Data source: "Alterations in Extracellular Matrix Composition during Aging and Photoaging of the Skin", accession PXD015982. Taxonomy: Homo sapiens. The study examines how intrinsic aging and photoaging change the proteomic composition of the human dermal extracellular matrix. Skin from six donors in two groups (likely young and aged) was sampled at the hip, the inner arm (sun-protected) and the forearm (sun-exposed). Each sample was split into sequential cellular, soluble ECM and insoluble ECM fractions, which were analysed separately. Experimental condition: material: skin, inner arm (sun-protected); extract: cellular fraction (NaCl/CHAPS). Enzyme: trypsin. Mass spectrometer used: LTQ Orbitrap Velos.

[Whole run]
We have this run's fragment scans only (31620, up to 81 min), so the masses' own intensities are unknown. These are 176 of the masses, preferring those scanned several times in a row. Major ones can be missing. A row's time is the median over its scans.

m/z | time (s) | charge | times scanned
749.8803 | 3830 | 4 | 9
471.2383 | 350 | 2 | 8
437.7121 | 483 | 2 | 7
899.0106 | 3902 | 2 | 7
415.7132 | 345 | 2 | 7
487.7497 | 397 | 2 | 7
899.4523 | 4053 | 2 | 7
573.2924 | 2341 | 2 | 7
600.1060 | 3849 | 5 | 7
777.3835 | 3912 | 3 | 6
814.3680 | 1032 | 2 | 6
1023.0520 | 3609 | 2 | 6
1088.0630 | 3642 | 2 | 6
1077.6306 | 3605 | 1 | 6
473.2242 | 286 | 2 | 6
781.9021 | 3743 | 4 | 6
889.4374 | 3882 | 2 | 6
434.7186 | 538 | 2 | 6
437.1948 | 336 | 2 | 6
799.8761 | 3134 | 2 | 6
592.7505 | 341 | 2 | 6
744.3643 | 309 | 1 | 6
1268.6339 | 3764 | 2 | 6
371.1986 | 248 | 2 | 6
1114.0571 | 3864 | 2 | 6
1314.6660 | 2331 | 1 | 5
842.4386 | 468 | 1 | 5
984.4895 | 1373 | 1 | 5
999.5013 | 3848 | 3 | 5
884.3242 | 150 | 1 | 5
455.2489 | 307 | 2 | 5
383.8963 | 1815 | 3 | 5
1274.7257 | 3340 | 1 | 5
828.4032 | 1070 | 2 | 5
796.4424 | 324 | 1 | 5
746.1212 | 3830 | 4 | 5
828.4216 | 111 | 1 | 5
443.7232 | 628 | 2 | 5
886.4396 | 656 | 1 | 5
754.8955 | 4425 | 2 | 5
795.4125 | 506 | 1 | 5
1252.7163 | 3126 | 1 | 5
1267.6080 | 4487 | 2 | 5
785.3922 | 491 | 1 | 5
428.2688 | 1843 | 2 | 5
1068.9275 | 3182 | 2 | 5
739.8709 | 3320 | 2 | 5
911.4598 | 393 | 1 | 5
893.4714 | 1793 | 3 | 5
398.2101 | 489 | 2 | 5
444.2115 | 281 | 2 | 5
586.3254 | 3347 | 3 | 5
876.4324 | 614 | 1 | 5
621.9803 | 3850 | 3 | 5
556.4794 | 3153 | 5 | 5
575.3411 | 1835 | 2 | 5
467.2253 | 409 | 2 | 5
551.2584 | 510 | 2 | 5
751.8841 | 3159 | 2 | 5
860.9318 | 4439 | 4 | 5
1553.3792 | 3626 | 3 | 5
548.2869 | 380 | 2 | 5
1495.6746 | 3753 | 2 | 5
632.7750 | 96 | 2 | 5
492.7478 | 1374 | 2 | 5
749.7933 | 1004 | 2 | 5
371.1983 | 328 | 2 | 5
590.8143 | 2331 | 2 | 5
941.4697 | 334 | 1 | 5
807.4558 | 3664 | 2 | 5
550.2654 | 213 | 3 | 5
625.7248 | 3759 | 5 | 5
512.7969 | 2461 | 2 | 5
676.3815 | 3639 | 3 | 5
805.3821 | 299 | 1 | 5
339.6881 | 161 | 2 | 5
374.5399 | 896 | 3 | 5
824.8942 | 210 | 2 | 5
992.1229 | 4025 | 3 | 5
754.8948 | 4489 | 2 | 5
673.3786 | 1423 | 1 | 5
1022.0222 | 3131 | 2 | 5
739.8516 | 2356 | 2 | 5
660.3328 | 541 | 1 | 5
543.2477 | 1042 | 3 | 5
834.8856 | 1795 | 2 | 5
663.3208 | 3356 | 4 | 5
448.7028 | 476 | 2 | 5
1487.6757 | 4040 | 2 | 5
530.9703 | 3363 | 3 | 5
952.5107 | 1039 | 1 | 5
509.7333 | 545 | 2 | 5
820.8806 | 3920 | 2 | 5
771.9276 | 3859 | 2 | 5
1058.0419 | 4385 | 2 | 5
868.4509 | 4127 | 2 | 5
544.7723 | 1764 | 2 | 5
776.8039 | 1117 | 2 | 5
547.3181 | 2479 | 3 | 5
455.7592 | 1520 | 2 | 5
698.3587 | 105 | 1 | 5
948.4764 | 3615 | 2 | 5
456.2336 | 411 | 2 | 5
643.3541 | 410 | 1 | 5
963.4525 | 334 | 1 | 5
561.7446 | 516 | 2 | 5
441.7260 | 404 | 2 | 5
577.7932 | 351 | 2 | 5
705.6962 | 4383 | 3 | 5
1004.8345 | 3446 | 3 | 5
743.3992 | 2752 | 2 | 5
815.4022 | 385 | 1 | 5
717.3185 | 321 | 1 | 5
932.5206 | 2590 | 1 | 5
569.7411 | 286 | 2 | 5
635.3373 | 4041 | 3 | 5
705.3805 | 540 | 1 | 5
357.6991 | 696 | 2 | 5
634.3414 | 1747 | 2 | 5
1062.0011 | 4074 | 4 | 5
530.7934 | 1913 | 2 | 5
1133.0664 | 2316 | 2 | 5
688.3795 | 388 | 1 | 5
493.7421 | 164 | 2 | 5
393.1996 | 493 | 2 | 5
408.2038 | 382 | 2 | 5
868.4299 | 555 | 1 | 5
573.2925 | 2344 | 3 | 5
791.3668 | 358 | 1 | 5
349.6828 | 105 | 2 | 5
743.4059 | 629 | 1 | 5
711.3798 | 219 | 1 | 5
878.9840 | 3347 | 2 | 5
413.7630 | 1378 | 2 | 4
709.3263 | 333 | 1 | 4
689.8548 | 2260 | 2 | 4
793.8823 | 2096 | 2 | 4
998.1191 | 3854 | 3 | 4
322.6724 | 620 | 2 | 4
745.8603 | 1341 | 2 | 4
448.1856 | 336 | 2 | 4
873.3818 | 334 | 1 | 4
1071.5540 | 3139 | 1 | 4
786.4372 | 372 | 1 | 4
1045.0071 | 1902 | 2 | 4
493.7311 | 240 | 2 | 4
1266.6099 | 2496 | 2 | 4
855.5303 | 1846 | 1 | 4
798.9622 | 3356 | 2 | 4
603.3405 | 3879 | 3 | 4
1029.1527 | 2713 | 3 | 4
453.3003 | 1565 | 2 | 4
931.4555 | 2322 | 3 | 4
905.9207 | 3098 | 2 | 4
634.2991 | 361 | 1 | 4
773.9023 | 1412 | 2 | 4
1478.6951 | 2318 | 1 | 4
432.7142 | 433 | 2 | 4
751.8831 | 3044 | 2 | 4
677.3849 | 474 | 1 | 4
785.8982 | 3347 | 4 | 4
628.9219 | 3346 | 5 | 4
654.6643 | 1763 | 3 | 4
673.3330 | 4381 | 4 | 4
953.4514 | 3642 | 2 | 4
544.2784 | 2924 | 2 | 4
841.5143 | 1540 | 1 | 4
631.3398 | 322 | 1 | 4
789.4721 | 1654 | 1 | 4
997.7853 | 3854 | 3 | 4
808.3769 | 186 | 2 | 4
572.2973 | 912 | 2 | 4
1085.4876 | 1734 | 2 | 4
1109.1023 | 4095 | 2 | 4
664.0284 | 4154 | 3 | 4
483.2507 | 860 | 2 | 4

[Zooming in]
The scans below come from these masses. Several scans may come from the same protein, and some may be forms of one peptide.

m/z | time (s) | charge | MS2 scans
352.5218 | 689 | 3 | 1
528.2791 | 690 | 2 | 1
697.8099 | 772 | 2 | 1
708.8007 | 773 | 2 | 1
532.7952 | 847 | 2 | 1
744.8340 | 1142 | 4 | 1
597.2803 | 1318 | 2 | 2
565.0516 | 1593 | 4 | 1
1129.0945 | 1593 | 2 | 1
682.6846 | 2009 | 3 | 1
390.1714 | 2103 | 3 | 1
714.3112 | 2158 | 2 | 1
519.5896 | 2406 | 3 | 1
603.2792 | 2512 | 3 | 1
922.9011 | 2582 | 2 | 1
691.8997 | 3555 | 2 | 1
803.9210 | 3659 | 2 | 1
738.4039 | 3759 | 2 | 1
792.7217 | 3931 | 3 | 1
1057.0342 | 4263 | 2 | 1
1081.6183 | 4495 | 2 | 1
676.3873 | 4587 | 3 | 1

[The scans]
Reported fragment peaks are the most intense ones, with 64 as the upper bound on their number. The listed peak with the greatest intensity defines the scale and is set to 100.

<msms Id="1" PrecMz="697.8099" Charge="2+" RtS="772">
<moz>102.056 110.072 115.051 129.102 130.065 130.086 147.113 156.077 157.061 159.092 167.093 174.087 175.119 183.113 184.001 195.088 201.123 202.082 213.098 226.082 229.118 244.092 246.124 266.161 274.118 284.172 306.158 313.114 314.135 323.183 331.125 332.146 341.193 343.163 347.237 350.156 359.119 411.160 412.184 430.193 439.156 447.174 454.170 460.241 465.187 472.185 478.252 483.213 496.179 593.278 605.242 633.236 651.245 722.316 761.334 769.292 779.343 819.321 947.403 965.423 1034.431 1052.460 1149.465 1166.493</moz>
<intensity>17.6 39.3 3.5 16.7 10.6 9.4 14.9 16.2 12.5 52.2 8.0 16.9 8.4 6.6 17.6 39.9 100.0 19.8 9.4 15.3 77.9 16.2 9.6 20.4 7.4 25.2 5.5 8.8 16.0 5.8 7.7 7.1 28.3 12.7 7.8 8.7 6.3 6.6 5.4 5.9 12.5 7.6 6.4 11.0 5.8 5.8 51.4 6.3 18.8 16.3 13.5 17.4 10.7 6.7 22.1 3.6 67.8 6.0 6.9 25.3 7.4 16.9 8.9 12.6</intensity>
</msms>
Potential peptides:
- VENSWGEDHGHK [secure]
Marked peaks:
- 201.123: a2
- 229.118: b2
- 779.343: y7
- 159.092: immonium W
- 478.252: y4
- 195.088: int HG
- 110.072: immonium H
- 341.193: y3
- 965.423: y8
- 284.172: y2
- 761.334: y7-H2O
- 266.161: y2-H2O
- 202.082: int NS
- 102.056: immonium E
- 174.087: int NS-CO
- 1052.460: y9
- 129.102: y1-H2O
- 593.278: y5
- 244.092: int EN
- 226.082: int EN-H2O
- 147.113: y1
- 343.163: b3
- 1166.493: y10
- 439.156: int GEDH
- 460.241: y4-H2O
- 246.124: int SW-CO
- 130.086: y1-NH3
- 1149.465: y10-NH3
- 313.114: int ENS-H2O
- 167.093: int HG-CO
- 331.125: int ENS
- 447.174: int DHGH
- 274.118: int SW
- 332.146: int HGH
- 947.403: y8-H2O
- 722.316: y6
- 483.213: y8^2
- 430.193: b4
- 323.183: y3-H2O
- 412.184: b4-H2O

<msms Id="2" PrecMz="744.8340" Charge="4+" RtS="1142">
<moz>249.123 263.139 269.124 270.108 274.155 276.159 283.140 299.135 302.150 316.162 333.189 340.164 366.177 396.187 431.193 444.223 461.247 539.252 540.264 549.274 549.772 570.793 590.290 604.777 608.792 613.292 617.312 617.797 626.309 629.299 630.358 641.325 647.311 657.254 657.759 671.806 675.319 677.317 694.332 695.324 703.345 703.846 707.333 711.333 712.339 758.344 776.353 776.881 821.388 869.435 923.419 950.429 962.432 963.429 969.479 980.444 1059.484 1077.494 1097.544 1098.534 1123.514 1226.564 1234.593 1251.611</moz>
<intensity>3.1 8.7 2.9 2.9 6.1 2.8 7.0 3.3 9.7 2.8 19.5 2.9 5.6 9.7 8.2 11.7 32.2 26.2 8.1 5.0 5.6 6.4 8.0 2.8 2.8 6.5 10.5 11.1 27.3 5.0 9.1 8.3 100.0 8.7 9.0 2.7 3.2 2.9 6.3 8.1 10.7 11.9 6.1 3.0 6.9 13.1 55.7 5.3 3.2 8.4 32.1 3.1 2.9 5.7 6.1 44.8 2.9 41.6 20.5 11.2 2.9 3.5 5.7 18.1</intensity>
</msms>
Potential peptides: unknown

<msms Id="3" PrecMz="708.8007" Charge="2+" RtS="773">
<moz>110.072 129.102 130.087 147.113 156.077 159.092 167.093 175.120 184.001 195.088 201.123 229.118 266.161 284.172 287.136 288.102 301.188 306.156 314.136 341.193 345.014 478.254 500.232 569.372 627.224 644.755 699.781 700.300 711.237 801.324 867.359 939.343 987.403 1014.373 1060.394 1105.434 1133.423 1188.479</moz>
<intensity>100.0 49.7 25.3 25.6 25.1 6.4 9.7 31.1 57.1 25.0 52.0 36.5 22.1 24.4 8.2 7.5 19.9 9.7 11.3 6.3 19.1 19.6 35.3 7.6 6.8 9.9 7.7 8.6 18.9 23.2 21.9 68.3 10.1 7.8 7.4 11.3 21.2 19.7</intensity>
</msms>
Relative to scan 1, the neutral mass is about 21.98 Da heavier. Shared peaks include that scan's b2, y1, y2, y3 and y4. Shifted by that mass: scan 1's y7 to 801.324, y8 to 987.403, y10 to 1188.479.
Potential peptides:
- VENSWGEDHGHK, carrying a sodium ion in place of a proton (+21.982 Da) at an undetermined site [probable]
Marked peaks:
- 110.072: immonium H
- 939.343: b8
- 201.123: a2
- 129.102: y1-H2O
- 229.118: b2
- 147.113: y1
- 130.087: y1-NH3
- 195.088: int HG
- 284.172: y2
- 801.324: y7
- 266.161: y2-H2O
- 1133.423: b10
- 1188.479: y10
- 478.254: y4
- 1105.434: a10
- 987.403: y8
- 167.093: int HG-CO
- 159.092: immonium W
- 341.193: y3

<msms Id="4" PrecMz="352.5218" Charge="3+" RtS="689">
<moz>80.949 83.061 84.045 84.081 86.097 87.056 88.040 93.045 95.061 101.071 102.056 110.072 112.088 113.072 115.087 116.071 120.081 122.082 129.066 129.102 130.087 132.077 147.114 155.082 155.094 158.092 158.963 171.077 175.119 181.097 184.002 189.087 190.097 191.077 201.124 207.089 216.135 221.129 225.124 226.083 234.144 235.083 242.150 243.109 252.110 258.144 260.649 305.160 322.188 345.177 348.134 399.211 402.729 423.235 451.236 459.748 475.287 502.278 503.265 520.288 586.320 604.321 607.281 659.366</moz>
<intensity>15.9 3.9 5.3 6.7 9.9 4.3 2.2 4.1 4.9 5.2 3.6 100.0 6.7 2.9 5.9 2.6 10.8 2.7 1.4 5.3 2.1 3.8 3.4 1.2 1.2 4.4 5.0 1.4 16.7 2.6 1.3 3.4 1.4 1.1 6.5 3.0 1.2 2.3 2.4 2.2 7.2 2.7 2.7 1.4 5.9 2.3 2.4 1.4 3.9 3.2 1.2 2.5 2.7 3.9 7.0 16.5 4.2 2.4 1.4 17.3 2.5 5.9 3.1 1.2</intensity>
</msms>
Potential peptides:
- HNQRPTFR [secure]
Marked peaks:
- 110.072: immonium H
- 520.288: y4
- 175.119: y1
- 459.748: y7^2
- 120.081: immonium F
- 451.236: y7-NH3^2
- 112.088: immonium R-NH3
- 252.110: b2
- 84.045: immonium Q-NH3
- 101.071: immonium Q
- 158.092: y1-NH3
- 87.056: immonium N
- 322.188: y2
- 423.235: y3
- 235.083: b2-NH3
- 402.729: y6^2
- 399.211: int NQR
- 260.649: y4^2
- 502.278: y4-H2O
- 243.109: int NQ
- 305.160: y2-NH3
- 503.265: y4-NH3
- 659.366: y5-NH3

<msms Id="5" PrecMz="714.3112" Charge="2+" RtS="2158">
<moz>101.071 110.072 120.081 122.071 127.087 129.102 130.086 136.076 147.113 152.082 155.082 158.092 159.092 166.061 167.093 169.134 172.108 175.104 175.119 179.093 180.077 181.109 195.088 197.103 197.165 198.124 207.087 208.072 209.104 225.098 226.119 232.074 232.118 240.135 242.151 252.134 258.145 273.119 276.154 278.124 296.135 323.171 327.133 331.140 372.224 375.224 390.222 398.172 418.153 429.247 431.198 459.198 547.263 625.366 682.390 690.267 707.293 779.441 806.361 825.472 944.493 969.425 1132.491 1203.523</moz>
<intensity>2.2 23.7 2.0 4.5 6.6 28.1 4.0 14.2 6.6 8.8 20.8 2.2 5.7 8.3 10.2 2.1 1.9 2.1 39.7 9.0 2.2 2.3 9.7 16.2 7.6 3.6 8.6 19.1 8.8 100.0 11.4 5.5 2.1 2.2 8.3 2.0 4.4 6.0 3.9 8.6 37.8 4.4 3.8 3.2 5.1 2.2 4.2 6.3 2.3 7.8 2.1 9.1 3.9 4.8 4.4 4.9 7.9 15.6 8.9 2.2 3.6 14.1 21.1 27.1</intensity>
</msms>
Potential peptides:
- SHAYYVC[Carbamidomethyl]AWDR [secure]
Marked peaks:
- 225.098: b2
- 175.119: y1
- 296.135: b3
- 1203.523: y9
- 110.072: immonium H
- 1132.491: y8
- 197.103: a2
- 136.076: immonium Y
- 969.425: y7
- 459.198: b4
- 806.361: y6
- 209.104: int HA
- 278.124: b3-H2O
- 207.087: b2-H2O
- 707.293: y5
- 398.172: int AYY
- 273.119: y2-NH3
- 159.092: immonium W
- 232.074: int C[Carbamidomethyl]A
- 690.267: y5-NH3
- 547.263: y4
- 327.133: int YY
- 181.109: int HA-CO
- 418.153: int C[Carbamidomethyl]AW
- 158.092: y1-NH3

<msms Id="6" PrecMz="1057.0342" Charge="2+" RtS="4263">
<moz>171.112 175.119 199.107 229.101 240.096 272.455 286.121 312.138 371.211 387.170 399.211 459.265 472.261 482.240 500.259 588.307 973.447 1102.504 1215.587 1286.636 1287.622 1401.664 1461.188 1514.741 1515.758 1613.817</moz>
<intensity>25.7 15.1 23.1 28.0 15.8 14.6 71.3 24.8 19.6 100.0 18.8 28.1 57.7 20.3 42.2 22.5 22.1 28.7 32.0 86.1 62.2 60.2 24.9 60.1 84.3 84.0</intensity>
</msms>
Potential peptides:
- TPMGIVLDALEQQEEGINR [secure]
Marked peaks:
- 387.170: b4
- 1286.636: y11
- 1613.817: y14
- 286.121: int PMG
- 1401.664: y12
- 1514.741: y13
- 472.261: a5
- 500.259: b5
- 1215.587: y10
- 1102.504: y9
- 459.265: y4
- 229.101: int PM
- 171.112: a2
- 312.138: b3-H2O
- 199.107: b2
- 588.307: y5
- 482.240: b5-H2O
- 175.119: y1

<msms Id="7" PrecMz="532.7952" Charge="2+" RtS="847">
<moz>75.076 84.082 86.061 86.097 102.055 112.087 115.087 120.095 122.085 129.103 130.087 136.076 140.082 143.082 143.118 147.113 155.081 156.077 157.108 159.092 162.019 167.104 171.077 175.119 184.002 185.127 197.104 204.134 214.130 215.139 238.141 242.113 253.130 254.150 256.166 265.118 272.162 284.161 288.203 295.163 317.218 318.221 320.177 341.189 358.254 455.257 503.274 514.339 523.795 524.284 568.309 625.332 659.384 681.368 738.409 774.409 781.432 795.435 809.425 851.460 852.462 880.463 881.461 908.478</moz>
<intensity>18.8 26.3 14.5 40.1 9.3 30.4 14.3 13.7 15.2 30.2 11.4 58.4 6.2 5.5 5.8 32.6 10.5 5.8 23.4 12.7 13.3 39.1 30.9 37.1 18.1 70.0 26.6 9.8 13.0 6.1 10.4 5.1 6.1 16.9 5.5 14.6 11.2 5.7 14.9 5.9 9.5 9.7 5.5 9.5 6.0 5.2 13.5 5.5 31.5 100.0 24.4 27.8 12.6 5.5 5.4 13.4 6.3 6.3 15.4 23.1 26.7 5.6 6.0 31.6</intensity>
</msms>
Potential peptides:
- RGP[Oxidation]LTFTTR [probable]
Marked peaks:
- 524.284: y4
- 86.097: immonium L/I
- 175.119: y1
- 908.478: y8
- 523.795: prec-H2O^2
- 112.087: immonium R-NH3
- 625.332: y5
- 197.104: b2-NH3
- 157.108: y1-H2O
- 851.460: y7
- 214.130: b2
- 284.161: int GP[Oxidation]L
- 738.409: y6

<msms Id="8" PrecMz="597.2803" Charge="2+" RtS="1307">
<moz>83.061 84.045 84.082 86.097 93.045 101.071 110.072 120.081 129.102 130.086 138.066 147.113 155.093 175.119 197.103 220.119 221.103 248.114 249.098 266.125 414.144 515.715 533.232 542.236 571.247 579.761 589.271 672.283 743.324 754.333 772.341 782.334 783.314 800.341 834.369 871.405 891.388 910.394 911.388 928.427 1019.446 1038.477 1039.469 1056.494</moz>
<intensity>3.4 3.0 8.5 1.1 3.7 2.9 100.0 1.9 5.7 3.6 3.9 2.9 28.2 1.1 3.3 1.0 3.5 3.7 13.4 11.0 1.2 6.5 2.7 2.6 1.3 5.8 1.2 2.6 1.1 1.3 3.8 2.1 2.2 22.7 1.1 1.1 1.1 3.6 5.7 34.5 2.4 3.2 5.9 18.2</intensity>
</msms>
Potential peptides:
- HQISSSNEC[Carbamidomethyl]K[Label:2H(4)] [outside chance]
Marked peaks:
- 110.072: immonium H
- 928.427: y8
- 1056.494: y9
- 249.098: b2-NH3
- 266.125: b2
- 1039.469: y9-NH3
- 248.114: b2-H2O
- 1038.477: y9-H2O
- 84.045: immonium E-H2O
- 101.071: immonium Q
- 754.333: b7
- 86.097: immonium L/I

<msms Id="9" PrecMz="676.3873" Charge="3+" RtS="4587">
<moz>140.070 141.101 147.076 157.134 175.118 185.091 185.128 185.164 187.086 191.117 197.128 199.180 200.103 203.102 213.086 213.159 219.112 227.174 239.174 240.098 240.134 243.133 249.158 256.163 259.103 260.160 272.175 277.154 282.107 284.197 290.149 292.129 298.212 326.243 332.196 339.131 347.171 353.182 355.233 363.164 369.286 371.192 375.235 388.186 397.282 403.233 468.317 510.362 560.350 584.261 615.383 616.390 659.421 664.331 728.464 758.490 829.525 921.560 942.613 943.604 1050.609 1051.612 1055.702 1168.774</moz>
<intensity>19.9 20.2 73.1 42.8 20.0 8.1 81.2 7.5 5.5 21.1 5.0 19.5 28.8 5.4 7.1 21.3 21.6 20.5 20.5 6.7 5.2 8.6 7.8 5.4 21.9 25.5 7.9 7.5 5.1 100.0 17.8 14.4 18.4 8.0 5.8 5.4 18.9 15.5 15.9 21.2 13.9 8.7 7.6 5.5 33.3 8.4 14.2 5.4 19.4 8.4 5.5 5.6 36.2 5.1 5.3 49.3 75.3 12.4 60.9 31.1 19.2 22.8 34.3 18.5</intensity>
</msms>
Potential peptides:
- ETSGNLEQLLLAVVK[Carbamidomethyl]SIR [probable]
Marked peaks:
- 284.197: int LAV
- 829.525: y7
- 942.613: y8
- 758.490: y6
- 659.421: y5
- 1055.702: y9
- 397.282: int LLAV
- 259.103: int SGN
- 175.118: y1
- 560.350: y4
- 1168.774: y10
- 298.212: int LLA
- 355.233: int QLL
- 353.182: int LEQ-H2O
- 468.317: int QLLL
- 371.192: int LEQ
- 584.261: b6-H2O
- 375.235: y3
- 213.086: b2-H2O
- 203.102: a2

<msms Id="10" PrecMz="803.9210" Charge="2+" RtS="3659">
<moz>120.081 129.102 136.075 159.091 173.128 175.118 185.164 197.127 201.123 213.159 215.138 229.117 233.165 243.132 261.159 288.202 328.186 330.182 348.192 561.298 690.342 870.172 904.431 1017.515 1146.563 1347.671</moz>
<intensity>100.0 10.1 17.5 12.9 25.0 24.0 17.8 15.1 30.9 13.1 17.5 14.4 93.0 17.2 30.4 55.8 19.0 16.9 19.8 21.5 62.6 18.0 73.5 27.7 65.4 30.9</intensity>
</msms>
Potential peptides:
- LFSLELVDESGEIR [secure]
Marked peaks:
- 120.081: immonium F
- 233.165: a2
- 904.431: y8
- 1146.563: y10
- 690.342: y6
- 288.202: y2
- 201.123: int SL
- 261.159: b2
- 1017.515: y9
- 173.128: int SL-CO
- 175.118: y1
- 561.298: y5
- 348.192: b3
- 328.186: int LVD
- 185.164: int LV-CO
- 215.138: int LE-CO
- 243.132: int LE
- 330.182: b3-H2O
- 213.159: int LV

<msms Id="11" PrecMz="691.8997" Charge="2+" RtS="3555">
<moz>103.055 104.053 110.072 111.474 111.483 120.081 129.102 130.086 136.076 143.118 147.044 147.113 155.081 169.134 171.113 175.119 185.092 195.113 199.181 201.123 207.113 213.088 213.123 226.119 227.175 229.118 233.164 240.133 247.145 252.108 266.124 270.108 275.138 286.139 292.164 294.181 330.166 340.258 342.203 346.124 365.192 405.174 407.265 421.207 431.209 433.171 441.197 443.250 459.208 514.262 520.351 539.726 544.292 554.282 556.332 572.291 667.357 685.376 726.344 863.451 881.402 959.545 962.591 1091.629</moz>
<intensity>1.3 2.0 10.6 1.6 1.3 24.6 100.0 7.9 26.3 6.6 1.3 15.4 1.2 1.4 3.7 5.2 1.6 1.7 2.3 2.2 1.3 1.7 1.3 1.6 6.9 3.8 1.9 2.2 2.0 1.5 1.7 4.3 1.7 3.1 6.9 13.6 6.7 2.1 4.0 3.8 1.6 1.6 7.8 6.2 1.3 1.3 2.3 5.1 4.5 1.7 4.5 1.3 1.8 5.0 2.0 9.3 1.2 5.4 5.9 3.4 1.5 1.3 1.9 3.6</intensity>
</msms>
Potential peptides:
- YKETDLLILFK [secure]
Marked peaks:
- 129.102: y1-H2O
- 136.076: immonium Y
- 120.081: immonium F
- 147.113: y1
- 294.181: y2
- 130.086: y1-NH3
- 407.265: y3
- 292.164: b2
- 330.166: int TDL
- 421.207: b3
- 443.250: int TDLL
- 459.208: int ETDL
- 520.351: y4
- 342.203: int DLL
- 346.124: int ETD
- 1091.629: y9
- 863.451: b7
- 340.258: int LLI
- 962.591: y8
- 275.138: b2-NH3

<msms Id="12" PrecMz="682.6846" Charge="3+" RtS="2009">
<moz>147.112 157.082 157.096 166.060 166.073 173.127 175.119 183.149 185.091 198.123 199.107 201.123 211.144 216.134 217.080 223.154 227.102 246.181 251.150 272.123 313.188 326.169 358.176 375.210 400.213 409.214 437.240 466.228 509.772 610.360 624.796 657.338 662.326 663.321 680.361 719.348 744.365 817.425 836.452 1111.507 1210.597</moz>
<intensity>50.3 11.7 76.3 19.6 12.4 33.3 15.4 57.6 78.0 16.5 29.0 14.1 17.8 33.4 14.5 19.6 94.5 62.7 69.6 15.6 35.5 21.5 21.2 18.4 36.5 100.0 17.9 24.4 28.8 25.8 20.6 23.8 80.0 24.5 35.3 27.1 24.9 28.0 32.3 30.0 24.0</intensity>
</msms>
Potential peptides:
- SPSKPLPEVTDEYKNDVK [probable]
Marked peaks:
- 185.091: b2
- 157.096: a2
- 246.181: y2
- 147.112: y1
- 400.213: b4
- 313.188: int PSK
- 836.452: b8
- 1111.507: y9
- 509.772: b10-H2O^2
- 610.360: b6
- 1210.597: y10
- 326.169: int PEV
- 437.240: int PLPE
- 272.123: b3

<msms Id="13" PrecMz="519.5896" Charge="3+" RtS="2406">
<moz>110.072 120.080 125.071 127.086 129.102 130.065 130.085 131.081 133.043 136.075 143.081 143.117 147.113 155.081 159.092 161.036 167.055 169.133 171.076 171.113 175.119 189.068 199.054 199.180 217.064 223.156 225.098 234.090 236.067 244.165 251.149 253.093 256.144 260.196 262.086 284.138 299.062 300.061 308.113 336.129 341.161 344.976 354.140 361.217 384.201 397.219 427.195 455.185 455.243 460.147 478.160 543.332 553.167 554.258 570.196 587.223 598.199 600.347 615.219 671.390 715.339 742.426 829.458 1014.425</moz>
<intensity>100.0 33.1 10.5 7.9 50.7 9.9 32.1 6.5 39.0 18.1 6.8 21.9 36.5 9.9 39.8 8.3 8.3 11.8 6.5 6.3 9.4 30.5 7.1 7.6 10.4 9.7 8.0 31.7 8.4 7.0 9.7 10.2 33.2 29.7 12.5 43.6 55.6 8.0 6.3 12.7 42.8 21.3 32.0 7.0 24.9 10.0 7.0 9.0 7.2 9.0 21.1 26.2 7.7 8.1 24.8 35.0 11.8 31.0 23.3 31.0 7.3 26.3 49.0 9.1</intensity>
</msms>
Potential peptides:
- C[Carbamidomethyl]TTDHISAAGPWLK [secure]
Marked peaks:
- 110.072: immonium H
- 129.102: y1-H2O
- 829.458: y8
- 284.138: int PW
- 341.161: int GPW
- 159.092: immonium W
- 133.043: a1
- 147.113: y1
- 587.223: a5
- 256.144: int PW-CO
- 130.085: y1-NH3
- 354.140: int TDH
- 234.090: a2
- 600.347: y5
- 671.390: y6
- 260.196: y2
- 742.426: y7
- 543.332: y4
- 615.219: b5
- 478.160: b4
- 336.129: int TDH-H2O
- 262.086: b2
- 253.093: int DH
- 155.081: int GP
- 223.156: int HI-CO
- 251.149: int HI
- 1014.425: b10
- 460.147: b4-H2O
- 455.185: int TTDH
- 225.098: int DH-CO
- 127.086: int GP-CO
- 143.081: int AA
- 308.113: b5^2

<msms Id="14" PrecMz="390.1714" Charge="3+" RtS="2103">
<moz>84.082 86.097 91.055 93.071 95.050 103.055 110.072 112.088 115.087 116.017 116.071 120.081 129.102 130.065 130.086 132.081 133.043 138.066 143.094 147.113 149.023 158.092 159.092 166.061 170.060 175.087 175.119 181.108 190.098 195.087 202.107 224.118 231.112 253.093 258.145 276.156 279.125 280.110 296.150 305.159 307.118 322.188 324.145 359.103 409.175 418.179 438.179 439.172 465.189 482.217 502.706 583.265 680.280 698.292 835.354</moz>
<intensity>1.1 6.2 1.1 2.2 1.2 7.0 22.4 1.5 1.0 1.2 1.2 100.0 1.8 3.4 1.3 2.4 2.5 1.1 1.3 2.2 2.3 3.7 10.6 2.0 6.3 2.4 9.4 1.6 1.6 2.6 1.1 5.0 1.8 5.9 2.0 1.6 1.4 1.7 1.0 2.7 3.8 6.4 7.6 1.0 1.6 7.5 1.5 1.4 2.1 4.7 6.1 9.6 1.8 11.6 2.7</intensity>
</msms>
Potential peptides:
- FWHDTC[Carbamidomethyl]FR [secure]
Marked peaks:
- 120.081: immonium F
- 110.072: immonium H
- 698.292: y5
- 159.092: immonium W
- 583.265: y4
- 175.119: y1
- 324.145: int WH
- 418.179: y6^2
- 322.188: y2
- 502.706: y7-NH3^2
- 253.093: int HD
- 482.217: y3
- 158.092: y1-NH3
- 835.354: y6
- 305.159: y2-NH3
- 133.043: immonium C(cam)
- 465.189: y3-NH3
- 680.280: y5-H2O
- 409.175: y6-H2O^2
- 112.088: immonium R-NH3
- 439.172: int WHD
- 296.150: int WH-CO

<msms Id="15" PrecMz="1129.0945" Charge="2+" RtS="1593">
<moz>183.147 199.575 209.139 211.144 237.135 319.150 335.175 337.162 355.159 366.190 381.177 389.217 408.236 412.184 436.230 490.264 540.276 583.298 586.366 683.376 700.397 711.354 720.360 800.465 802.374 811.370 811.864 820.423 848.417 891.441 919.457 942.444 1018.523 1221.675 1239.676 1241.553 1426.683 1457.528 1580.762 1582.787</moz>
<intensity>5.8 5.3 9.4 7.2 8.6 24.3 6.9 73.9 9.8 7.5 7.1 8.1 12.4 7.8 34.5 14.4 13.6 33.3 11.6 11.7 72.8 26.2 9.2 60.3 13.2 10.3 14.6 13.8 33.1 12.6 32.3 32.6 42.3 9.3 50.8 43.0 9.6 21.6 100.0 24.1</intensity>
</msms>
Potential peptides:
- AQHVFQHAVPQEGKPITNQK [secure]
Marked peaks:
- 337.162: b3
- 700.397: y6
- 1239.676: y11
- 1018.523: b9
- 436.230: b4
- 583.298: b5
- 848.417: b7
- 919.457: b8
- 711.354: b6
- 319.150: b3-H2O
- 490.264: y4
- 820.423: a7
- 540.276: int PQEGK
- 408.236: a4
- 683.376: y6-NH3
- 355.159: int PQE
- 209.139: int HV-CO
- 1221.675: y11-H2O
- 237.135: int HV
- 389.217: y3
- 412.184: int PQEG
- 211.144: int PI
- 183.147: int PI-CO

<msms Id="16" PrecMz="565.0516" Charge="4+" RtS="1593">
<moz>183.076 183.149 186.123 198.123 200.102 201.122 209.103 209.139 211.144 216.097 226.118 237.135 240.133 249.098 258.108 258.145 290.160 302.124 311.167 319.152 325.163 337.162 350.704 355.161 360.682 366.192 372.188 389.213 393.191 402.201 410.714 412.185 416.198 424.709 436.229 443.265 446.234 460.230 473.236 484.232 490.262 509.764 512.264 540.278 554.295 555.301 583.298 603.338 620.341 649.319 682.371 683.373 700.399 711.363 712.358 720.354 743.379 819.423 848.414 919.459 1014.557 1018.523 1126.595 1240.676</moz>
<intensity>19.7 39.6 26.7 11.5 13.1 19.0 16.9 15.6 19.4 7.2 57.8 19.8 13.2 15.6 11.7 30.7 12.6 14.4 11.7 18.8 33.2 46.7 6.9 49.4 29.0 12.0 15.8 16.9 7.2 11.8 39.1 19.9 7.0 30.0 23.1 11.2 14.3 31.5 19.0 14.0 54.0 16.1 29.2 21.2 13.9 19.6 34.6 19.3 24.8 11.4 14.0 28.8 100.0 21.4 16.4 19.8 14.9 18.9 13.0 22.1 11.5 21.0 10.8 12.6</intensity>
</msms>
Same neutral mass as scan 15, at another charge and at about the same time. Shared peaks include scan 15's b5, b6, b7, b8, b9, y3, y4 and y6.
Potential peptides:
- AQHVFQHAVPQEGKPITNQK [secure]
Marked peaks:
- 700.399: y6
- 226.118: int PQ
- 490.262: y4
- 355.161: int PQE
- 337.162: b3
- 183.149: int PI-CO
- 583.298: b5
- 460.230: b8^2
- 258.145: y2-NH3
- 424.709: b7^2
- 512.264: int QHVF
- 683.373: y6-NH3
- 186.123: int GK
- 620.341: y11^2
- 436.229: b4
- 919.459: b8
- 711.363: b6
- 540.278: int PQEGK
- 1018.523: b9
- 412.185: int PQEG
- 237.135: int HV
- 183.076: b2-NH3
- 555.301: a5
- 211.144: int PI
- 603.338: y5
- 473.236: y4-NH3
- 819.423: b15-NH3^2
- 319.152: b3-H2O
- 209.103: int HA
- 389.213: y3
- 509.764: b9^2
- 372.188: y3-NH3
- 209.139: int HV-CO
- 484.232: int FQHA
- 554.295: int PITNQ
- 200.102: b2
- 848.414: b7
- 258.108: int QE
- 1014.557: y9
- 198.123: int PQ-CO
- 443.265: y8^2
- 216.097: int TN
- 416.198: b7-NH3^2
- 350.704: y6^2

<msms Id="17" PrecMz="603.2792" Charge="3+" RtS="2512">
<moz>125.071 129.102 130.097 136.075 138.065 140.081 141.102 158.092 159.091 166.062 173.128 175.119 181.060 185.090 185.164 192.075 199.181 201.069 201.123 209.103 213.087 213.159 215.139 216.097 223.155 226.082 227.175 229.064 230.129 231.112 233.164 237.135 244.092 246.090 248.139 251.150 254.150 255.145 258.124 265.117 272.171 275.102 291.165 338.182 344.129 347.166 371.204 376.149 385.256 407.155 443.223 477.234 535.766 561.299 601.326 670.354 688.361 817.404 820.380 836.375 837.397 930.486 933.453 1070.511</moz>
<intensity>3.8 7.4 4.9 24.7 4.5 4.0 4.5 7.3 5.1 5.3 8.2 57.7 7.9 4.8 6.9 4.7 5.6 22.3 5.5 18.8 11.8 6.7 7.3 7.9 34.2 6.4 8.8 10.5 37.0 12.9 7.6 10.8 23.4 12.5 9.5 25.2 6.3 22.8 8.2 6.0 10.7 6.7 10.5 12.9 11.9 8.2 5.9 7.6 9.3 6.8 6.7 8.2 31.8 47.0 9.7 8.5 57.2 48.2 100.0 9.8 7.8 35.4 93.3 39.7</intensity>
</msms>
Potential peptides:
- MNEYTVHLGSDTLGDR [probable]
Marked peaks:
- 820.380: y8
- 933.453: y9
- 175.119: y1
- 561.299: y5
- 1070.511: y10
- 223.155: int HL-CO
- 535.766: y10^2
- 251.150: int HL
- 136.075: immonium Y
- 244.092: int NE
- 338.182: int TVH
- 246.090: b2
- 237.135: int VH
- 229.064: b2-NH3
- 347.166: y3
- 173.128: int TV-CO
- 216.097: int NE-CO
- 215.139: int TL
- 158.092: y1-NH3
- 407.155: int NEY
- 443.223: y4-NH3
- 226.082: int NE-H2O
- 265.117: int YT
- 201.123: int TV
Probably co-isolated: QFLESSELPR, charge 2, m/z 603.31; its peaks: y2 272.171, y3 385.256, y5 601.326, y6 688.361, y7 817.404, y8 930.486

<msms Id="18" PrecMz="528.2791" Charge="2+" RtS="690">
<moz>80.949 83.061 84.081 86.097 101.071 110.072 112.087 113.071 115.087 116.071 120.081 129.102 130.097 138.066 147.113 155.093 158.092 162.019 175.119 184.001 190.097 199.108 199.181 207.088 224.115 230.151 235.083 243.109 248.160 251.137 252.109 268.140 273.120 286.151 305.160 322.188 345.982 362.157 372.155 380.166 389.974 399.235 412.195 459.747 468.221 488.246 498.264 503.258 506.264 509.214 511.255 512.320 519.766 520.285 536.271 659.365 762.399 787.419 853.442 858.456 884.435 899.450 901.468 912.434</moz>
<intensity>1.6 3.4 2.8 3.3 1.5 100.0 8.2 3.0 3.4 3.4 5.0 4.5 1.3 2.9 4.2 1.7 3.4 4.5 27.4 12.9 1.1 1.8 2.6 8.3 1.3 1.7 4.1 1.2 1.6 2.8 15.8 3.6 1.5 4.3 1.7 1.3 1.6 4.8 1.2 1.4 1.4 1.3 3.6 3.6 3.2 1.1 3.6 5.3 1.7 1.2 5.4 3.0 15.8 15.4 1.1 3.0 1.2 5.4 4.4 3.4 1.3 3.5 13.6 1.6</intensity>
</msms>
Same neutral mass as scan 4, at another charge and at about the same time. Shared peaks include scan 4's b2, y1, y2, y4 and y7^2.
Potential peptides:
- HNQRPTFR [secure]
Marked peaks:
- 110.072: immonium H
- 175.119: y1
- 252.109: b2
- 519.766: prec-NH3^2
- 520.285: y4
- 901.468: y7-NH3
- 112.087: immonium R-NH3
- 787.419: y6-NH3
- 503.258: y4-NH3
- 120.081: immonium F
- 362.157: b3-H2O
- 235.083: b2-NH3
- 459.747: y7^2
- 158.092: y1-NH3
- 659.365: y5-NH3
- 199.108: int PT
- 305.160: y2-NH3
- 101.071: immonium Q
- 380.166: b3
- 322.188: y2
- 224.115: a2
- 243.109: int NQ
- 536.271: b4

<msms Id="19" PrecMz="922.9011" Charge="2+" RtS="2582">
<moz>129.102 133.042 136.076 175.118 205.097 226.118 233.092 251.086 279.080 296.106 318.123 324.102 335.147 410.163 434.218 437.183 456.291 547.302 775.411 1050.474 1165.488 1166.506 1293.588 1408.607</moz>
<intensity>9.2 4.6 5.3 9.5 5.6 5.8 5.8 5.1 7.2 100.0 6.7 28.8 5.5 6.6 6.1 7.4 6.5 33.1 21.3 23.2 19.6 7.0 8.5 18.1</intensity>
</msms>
Potential peptides:
- C[Carbamidomethyl]YIDKDC[Carbamidomethyl]DLDIVC[Carbamidomethyl]R [secure]
Marked peaks:
- 296.106: a2
- 547.302: y4
- 324.102: b2
- 1050.474: y8
- 775.411: y6
- 1165.488: y9
- 1408.607: y11
- 175.118: y1
- 1293.588: y10
- 437.183: b3
- 318.123: y2-NH3
- 434.218: y3
- 335.147: y2
- 136.076: immonium Y
- 133.042: a1

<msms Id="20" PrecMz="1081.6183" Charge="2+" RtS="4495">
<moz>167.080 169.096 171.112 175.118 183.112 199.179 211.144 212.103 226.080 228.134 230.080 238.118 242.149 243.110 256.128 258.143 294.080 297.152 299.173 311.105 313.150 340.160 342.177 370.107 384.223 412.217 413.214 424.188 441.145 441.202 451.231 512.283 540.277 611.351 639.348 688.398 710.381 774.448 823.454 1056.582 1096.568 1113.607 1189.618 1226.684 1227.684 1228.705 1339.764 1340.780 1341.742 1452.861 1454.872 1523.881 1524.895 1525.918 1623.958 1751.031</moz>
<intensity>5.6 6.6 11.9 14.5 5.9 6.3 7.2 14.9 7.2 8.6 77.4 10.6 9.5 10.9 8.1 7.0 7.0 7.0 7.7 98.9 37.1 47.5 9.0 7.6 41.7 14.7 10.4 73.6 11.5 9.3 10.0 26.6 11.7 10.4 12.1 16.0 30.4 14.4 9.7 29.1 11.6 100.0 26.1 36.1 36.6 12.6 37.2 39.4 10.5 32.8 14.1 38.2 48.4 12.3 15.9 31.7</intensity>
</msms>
Potential peptides:
- PTGGVGAVALLIGPNAPLIFER [secure]
Marked peaks:
- 1113.607: y10
- 1524.895: y14+i
- 340.160: int GPNA
- 384.223: a5
- 1523.881: y14
- 1339.764: y12
- 313.150: b4
- 1227.684: y11+i
- 1226.684: y11
- 1452.861: y13
- 1751.031: y17
- 710.381: b9
- 1056.582: y9
- 512.283: a7
- 212.103: int PN
- 412.217: b5
- 175.118: y1
- 774.448: y6
- 639.348: b8
- 171.112: a2
- 540.277: b7
- 1096.568: y10-NH3
- 238.118: b3-H2O
- 611.351: a8
- 451.231: y3
- 823.454: b10
- 242.149: int AVA
- 228.134: a3
- 256.128: b3
- 299.173: int GAVA
- 211.144: int PL
- 169.096: int AP

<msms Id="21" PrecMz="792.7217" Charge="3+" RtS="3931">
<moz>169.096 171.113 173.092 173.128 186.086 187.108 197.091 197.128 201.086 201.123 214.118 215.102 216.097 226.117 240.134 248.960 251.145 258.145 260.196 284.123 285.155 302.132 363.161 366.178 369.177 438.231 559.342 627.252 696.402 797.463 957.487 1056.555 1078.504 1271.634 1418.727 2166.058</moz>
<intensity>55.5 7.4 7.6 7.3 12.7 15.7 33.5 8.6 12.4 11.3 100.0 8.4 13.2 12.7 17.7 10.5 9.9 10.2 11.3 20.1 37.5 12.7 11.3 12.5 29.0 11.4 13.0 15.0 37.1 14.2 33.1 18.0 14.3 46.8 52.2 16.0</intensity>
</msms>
Potential peptides:
- VNAEGSVDSVFSQVC[Carbamidomethyl]THLDALK [probable]
Marked peaks:
- 214.118: b2
- 169.096: int SV-H2O
- 1418.727: y12
- 1271.634: y11
- 285.155: b3
- 696.402: y6
- 197.091: b2-NH3
- 957.487: y8
- 284.123: int SVD-H2O
- 1056.555: y9
- 187.108: int SV
- 797.463: y7
- 216.097: int SQ
- 559.342: y5
- 186.086: int NA
- 302.132: int SVD
- 366.178: int HLD
- 201.086: int AE
- 260.196: y2
- 215.102: int VD
- 173.092: int AE-CO

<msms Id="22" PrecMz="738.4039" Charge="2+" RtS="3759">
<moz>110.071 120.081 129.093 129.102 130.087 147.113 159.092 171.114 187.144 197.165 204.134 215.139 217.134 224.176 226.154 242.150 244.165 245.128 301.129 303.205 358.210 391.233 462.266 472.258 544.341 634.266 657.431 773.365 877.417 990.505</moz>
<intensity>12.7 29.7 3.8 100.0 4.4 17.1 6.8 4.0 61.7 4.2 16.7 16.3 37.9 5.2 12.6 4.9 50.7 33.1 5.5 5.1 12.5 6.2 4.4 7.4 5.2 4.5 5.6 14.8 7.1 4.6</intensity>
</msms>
Potential peptides:
- KLPFLNWDAFPK [secure]
Marked peaks:
- 129.102: y1-H2O
- 244.165: y2
- 120.081: immonium F
- 147.113: y1
- 773.365: int PFLNWD
- 226.154: y2-H2O
- 358.210: int LPF
- 472.258: int PFLN
- 877.417: y7
- 159.092: immonium W
- 391.233: y3
- 224.176: b2-H2O
- 990.505: y8
- 130.087: y1-NH3
- 462.266: y4

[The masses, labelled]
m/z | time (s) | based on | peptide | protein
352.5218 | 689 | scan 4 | HNQRPTFR | FLNA
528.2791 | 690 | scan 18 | HNQRPTFR | FLNA
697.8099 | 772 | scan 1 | VENSWGEDHGHK | BLMH
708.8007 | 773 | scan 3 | VENSWGEDHGHK and a sodium ion in place of a proton (+21.982 Da), position not fixed by the fragments | BLMH
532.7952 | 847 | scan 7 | RGP[Oxidation]LTFTTR | MYH14
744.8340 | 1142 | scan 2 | unknown | -
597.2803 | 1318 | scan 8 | HQISSSNEC[Carbamidomethyl]K[Label:2H(4)] (only a guess) | MACF1, if the peptide is right
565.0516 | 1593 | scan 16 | AQHVFQHAVPQEGKPITNQK | BLMH
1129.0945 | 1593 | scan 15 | AQHVFQHAVPQEGKPITNQK | BLMH
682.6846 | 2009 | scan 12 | SPSKPLPEVTDEYKNDVK | SSB
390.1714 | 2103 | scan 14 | FWHDTC[Carbamidomethyl]FR | FHL1 (or a close relative)
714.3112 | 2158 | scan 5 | SHAYYVC[Carbamidomethyl]AWDR | MYADM
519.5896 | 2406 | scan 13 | C[Carbamidomethyl]TTDHISAAGPWLK | ACO2
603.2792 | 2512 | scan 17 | MNEYTVHLGSDTLGDR | KLK7
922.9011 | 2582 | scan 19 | C[Carbamidomethyl]YIDKDC[Carbamidomethyl]DLDIVC[Carbamidomethyl]R | ALDH3A2
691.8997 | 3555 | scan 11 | YKETDLLILFK | SSB
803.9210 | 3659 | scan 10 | LFSLELVDESGEIR | RPA1
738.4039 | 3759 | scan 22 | KLPFLNWDAFPK | KRTDAP (or a close relative)
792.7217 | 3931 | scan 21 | VNAEGSVDSVFSQVC[Carbamidomethyl]THLDALK | AK1
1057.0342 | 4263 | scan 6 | TPMGIVLDALEQQEEGINR | ARL6IP5
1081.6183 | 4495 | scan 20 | PTGGVGAVALLIGPNAPLIFER | HMGCS1
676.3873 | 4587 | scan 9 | ETSGNLEQLLLAVVK[Carbamidomethyl]SIR | ANXA5

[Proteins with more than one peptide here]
- Scans 1, 3, 15 and 16: 2 peptides of Bleomycin hydrolase (BLMH, Q13867). These scans cover residues 49-68 and 394-405 of its 455 residues.
- Scans 11 and 12: 2 peptides of Lupus La protein (SSB, P05455). These scans cover residues 92-109 and 175-185 of its 408 residues.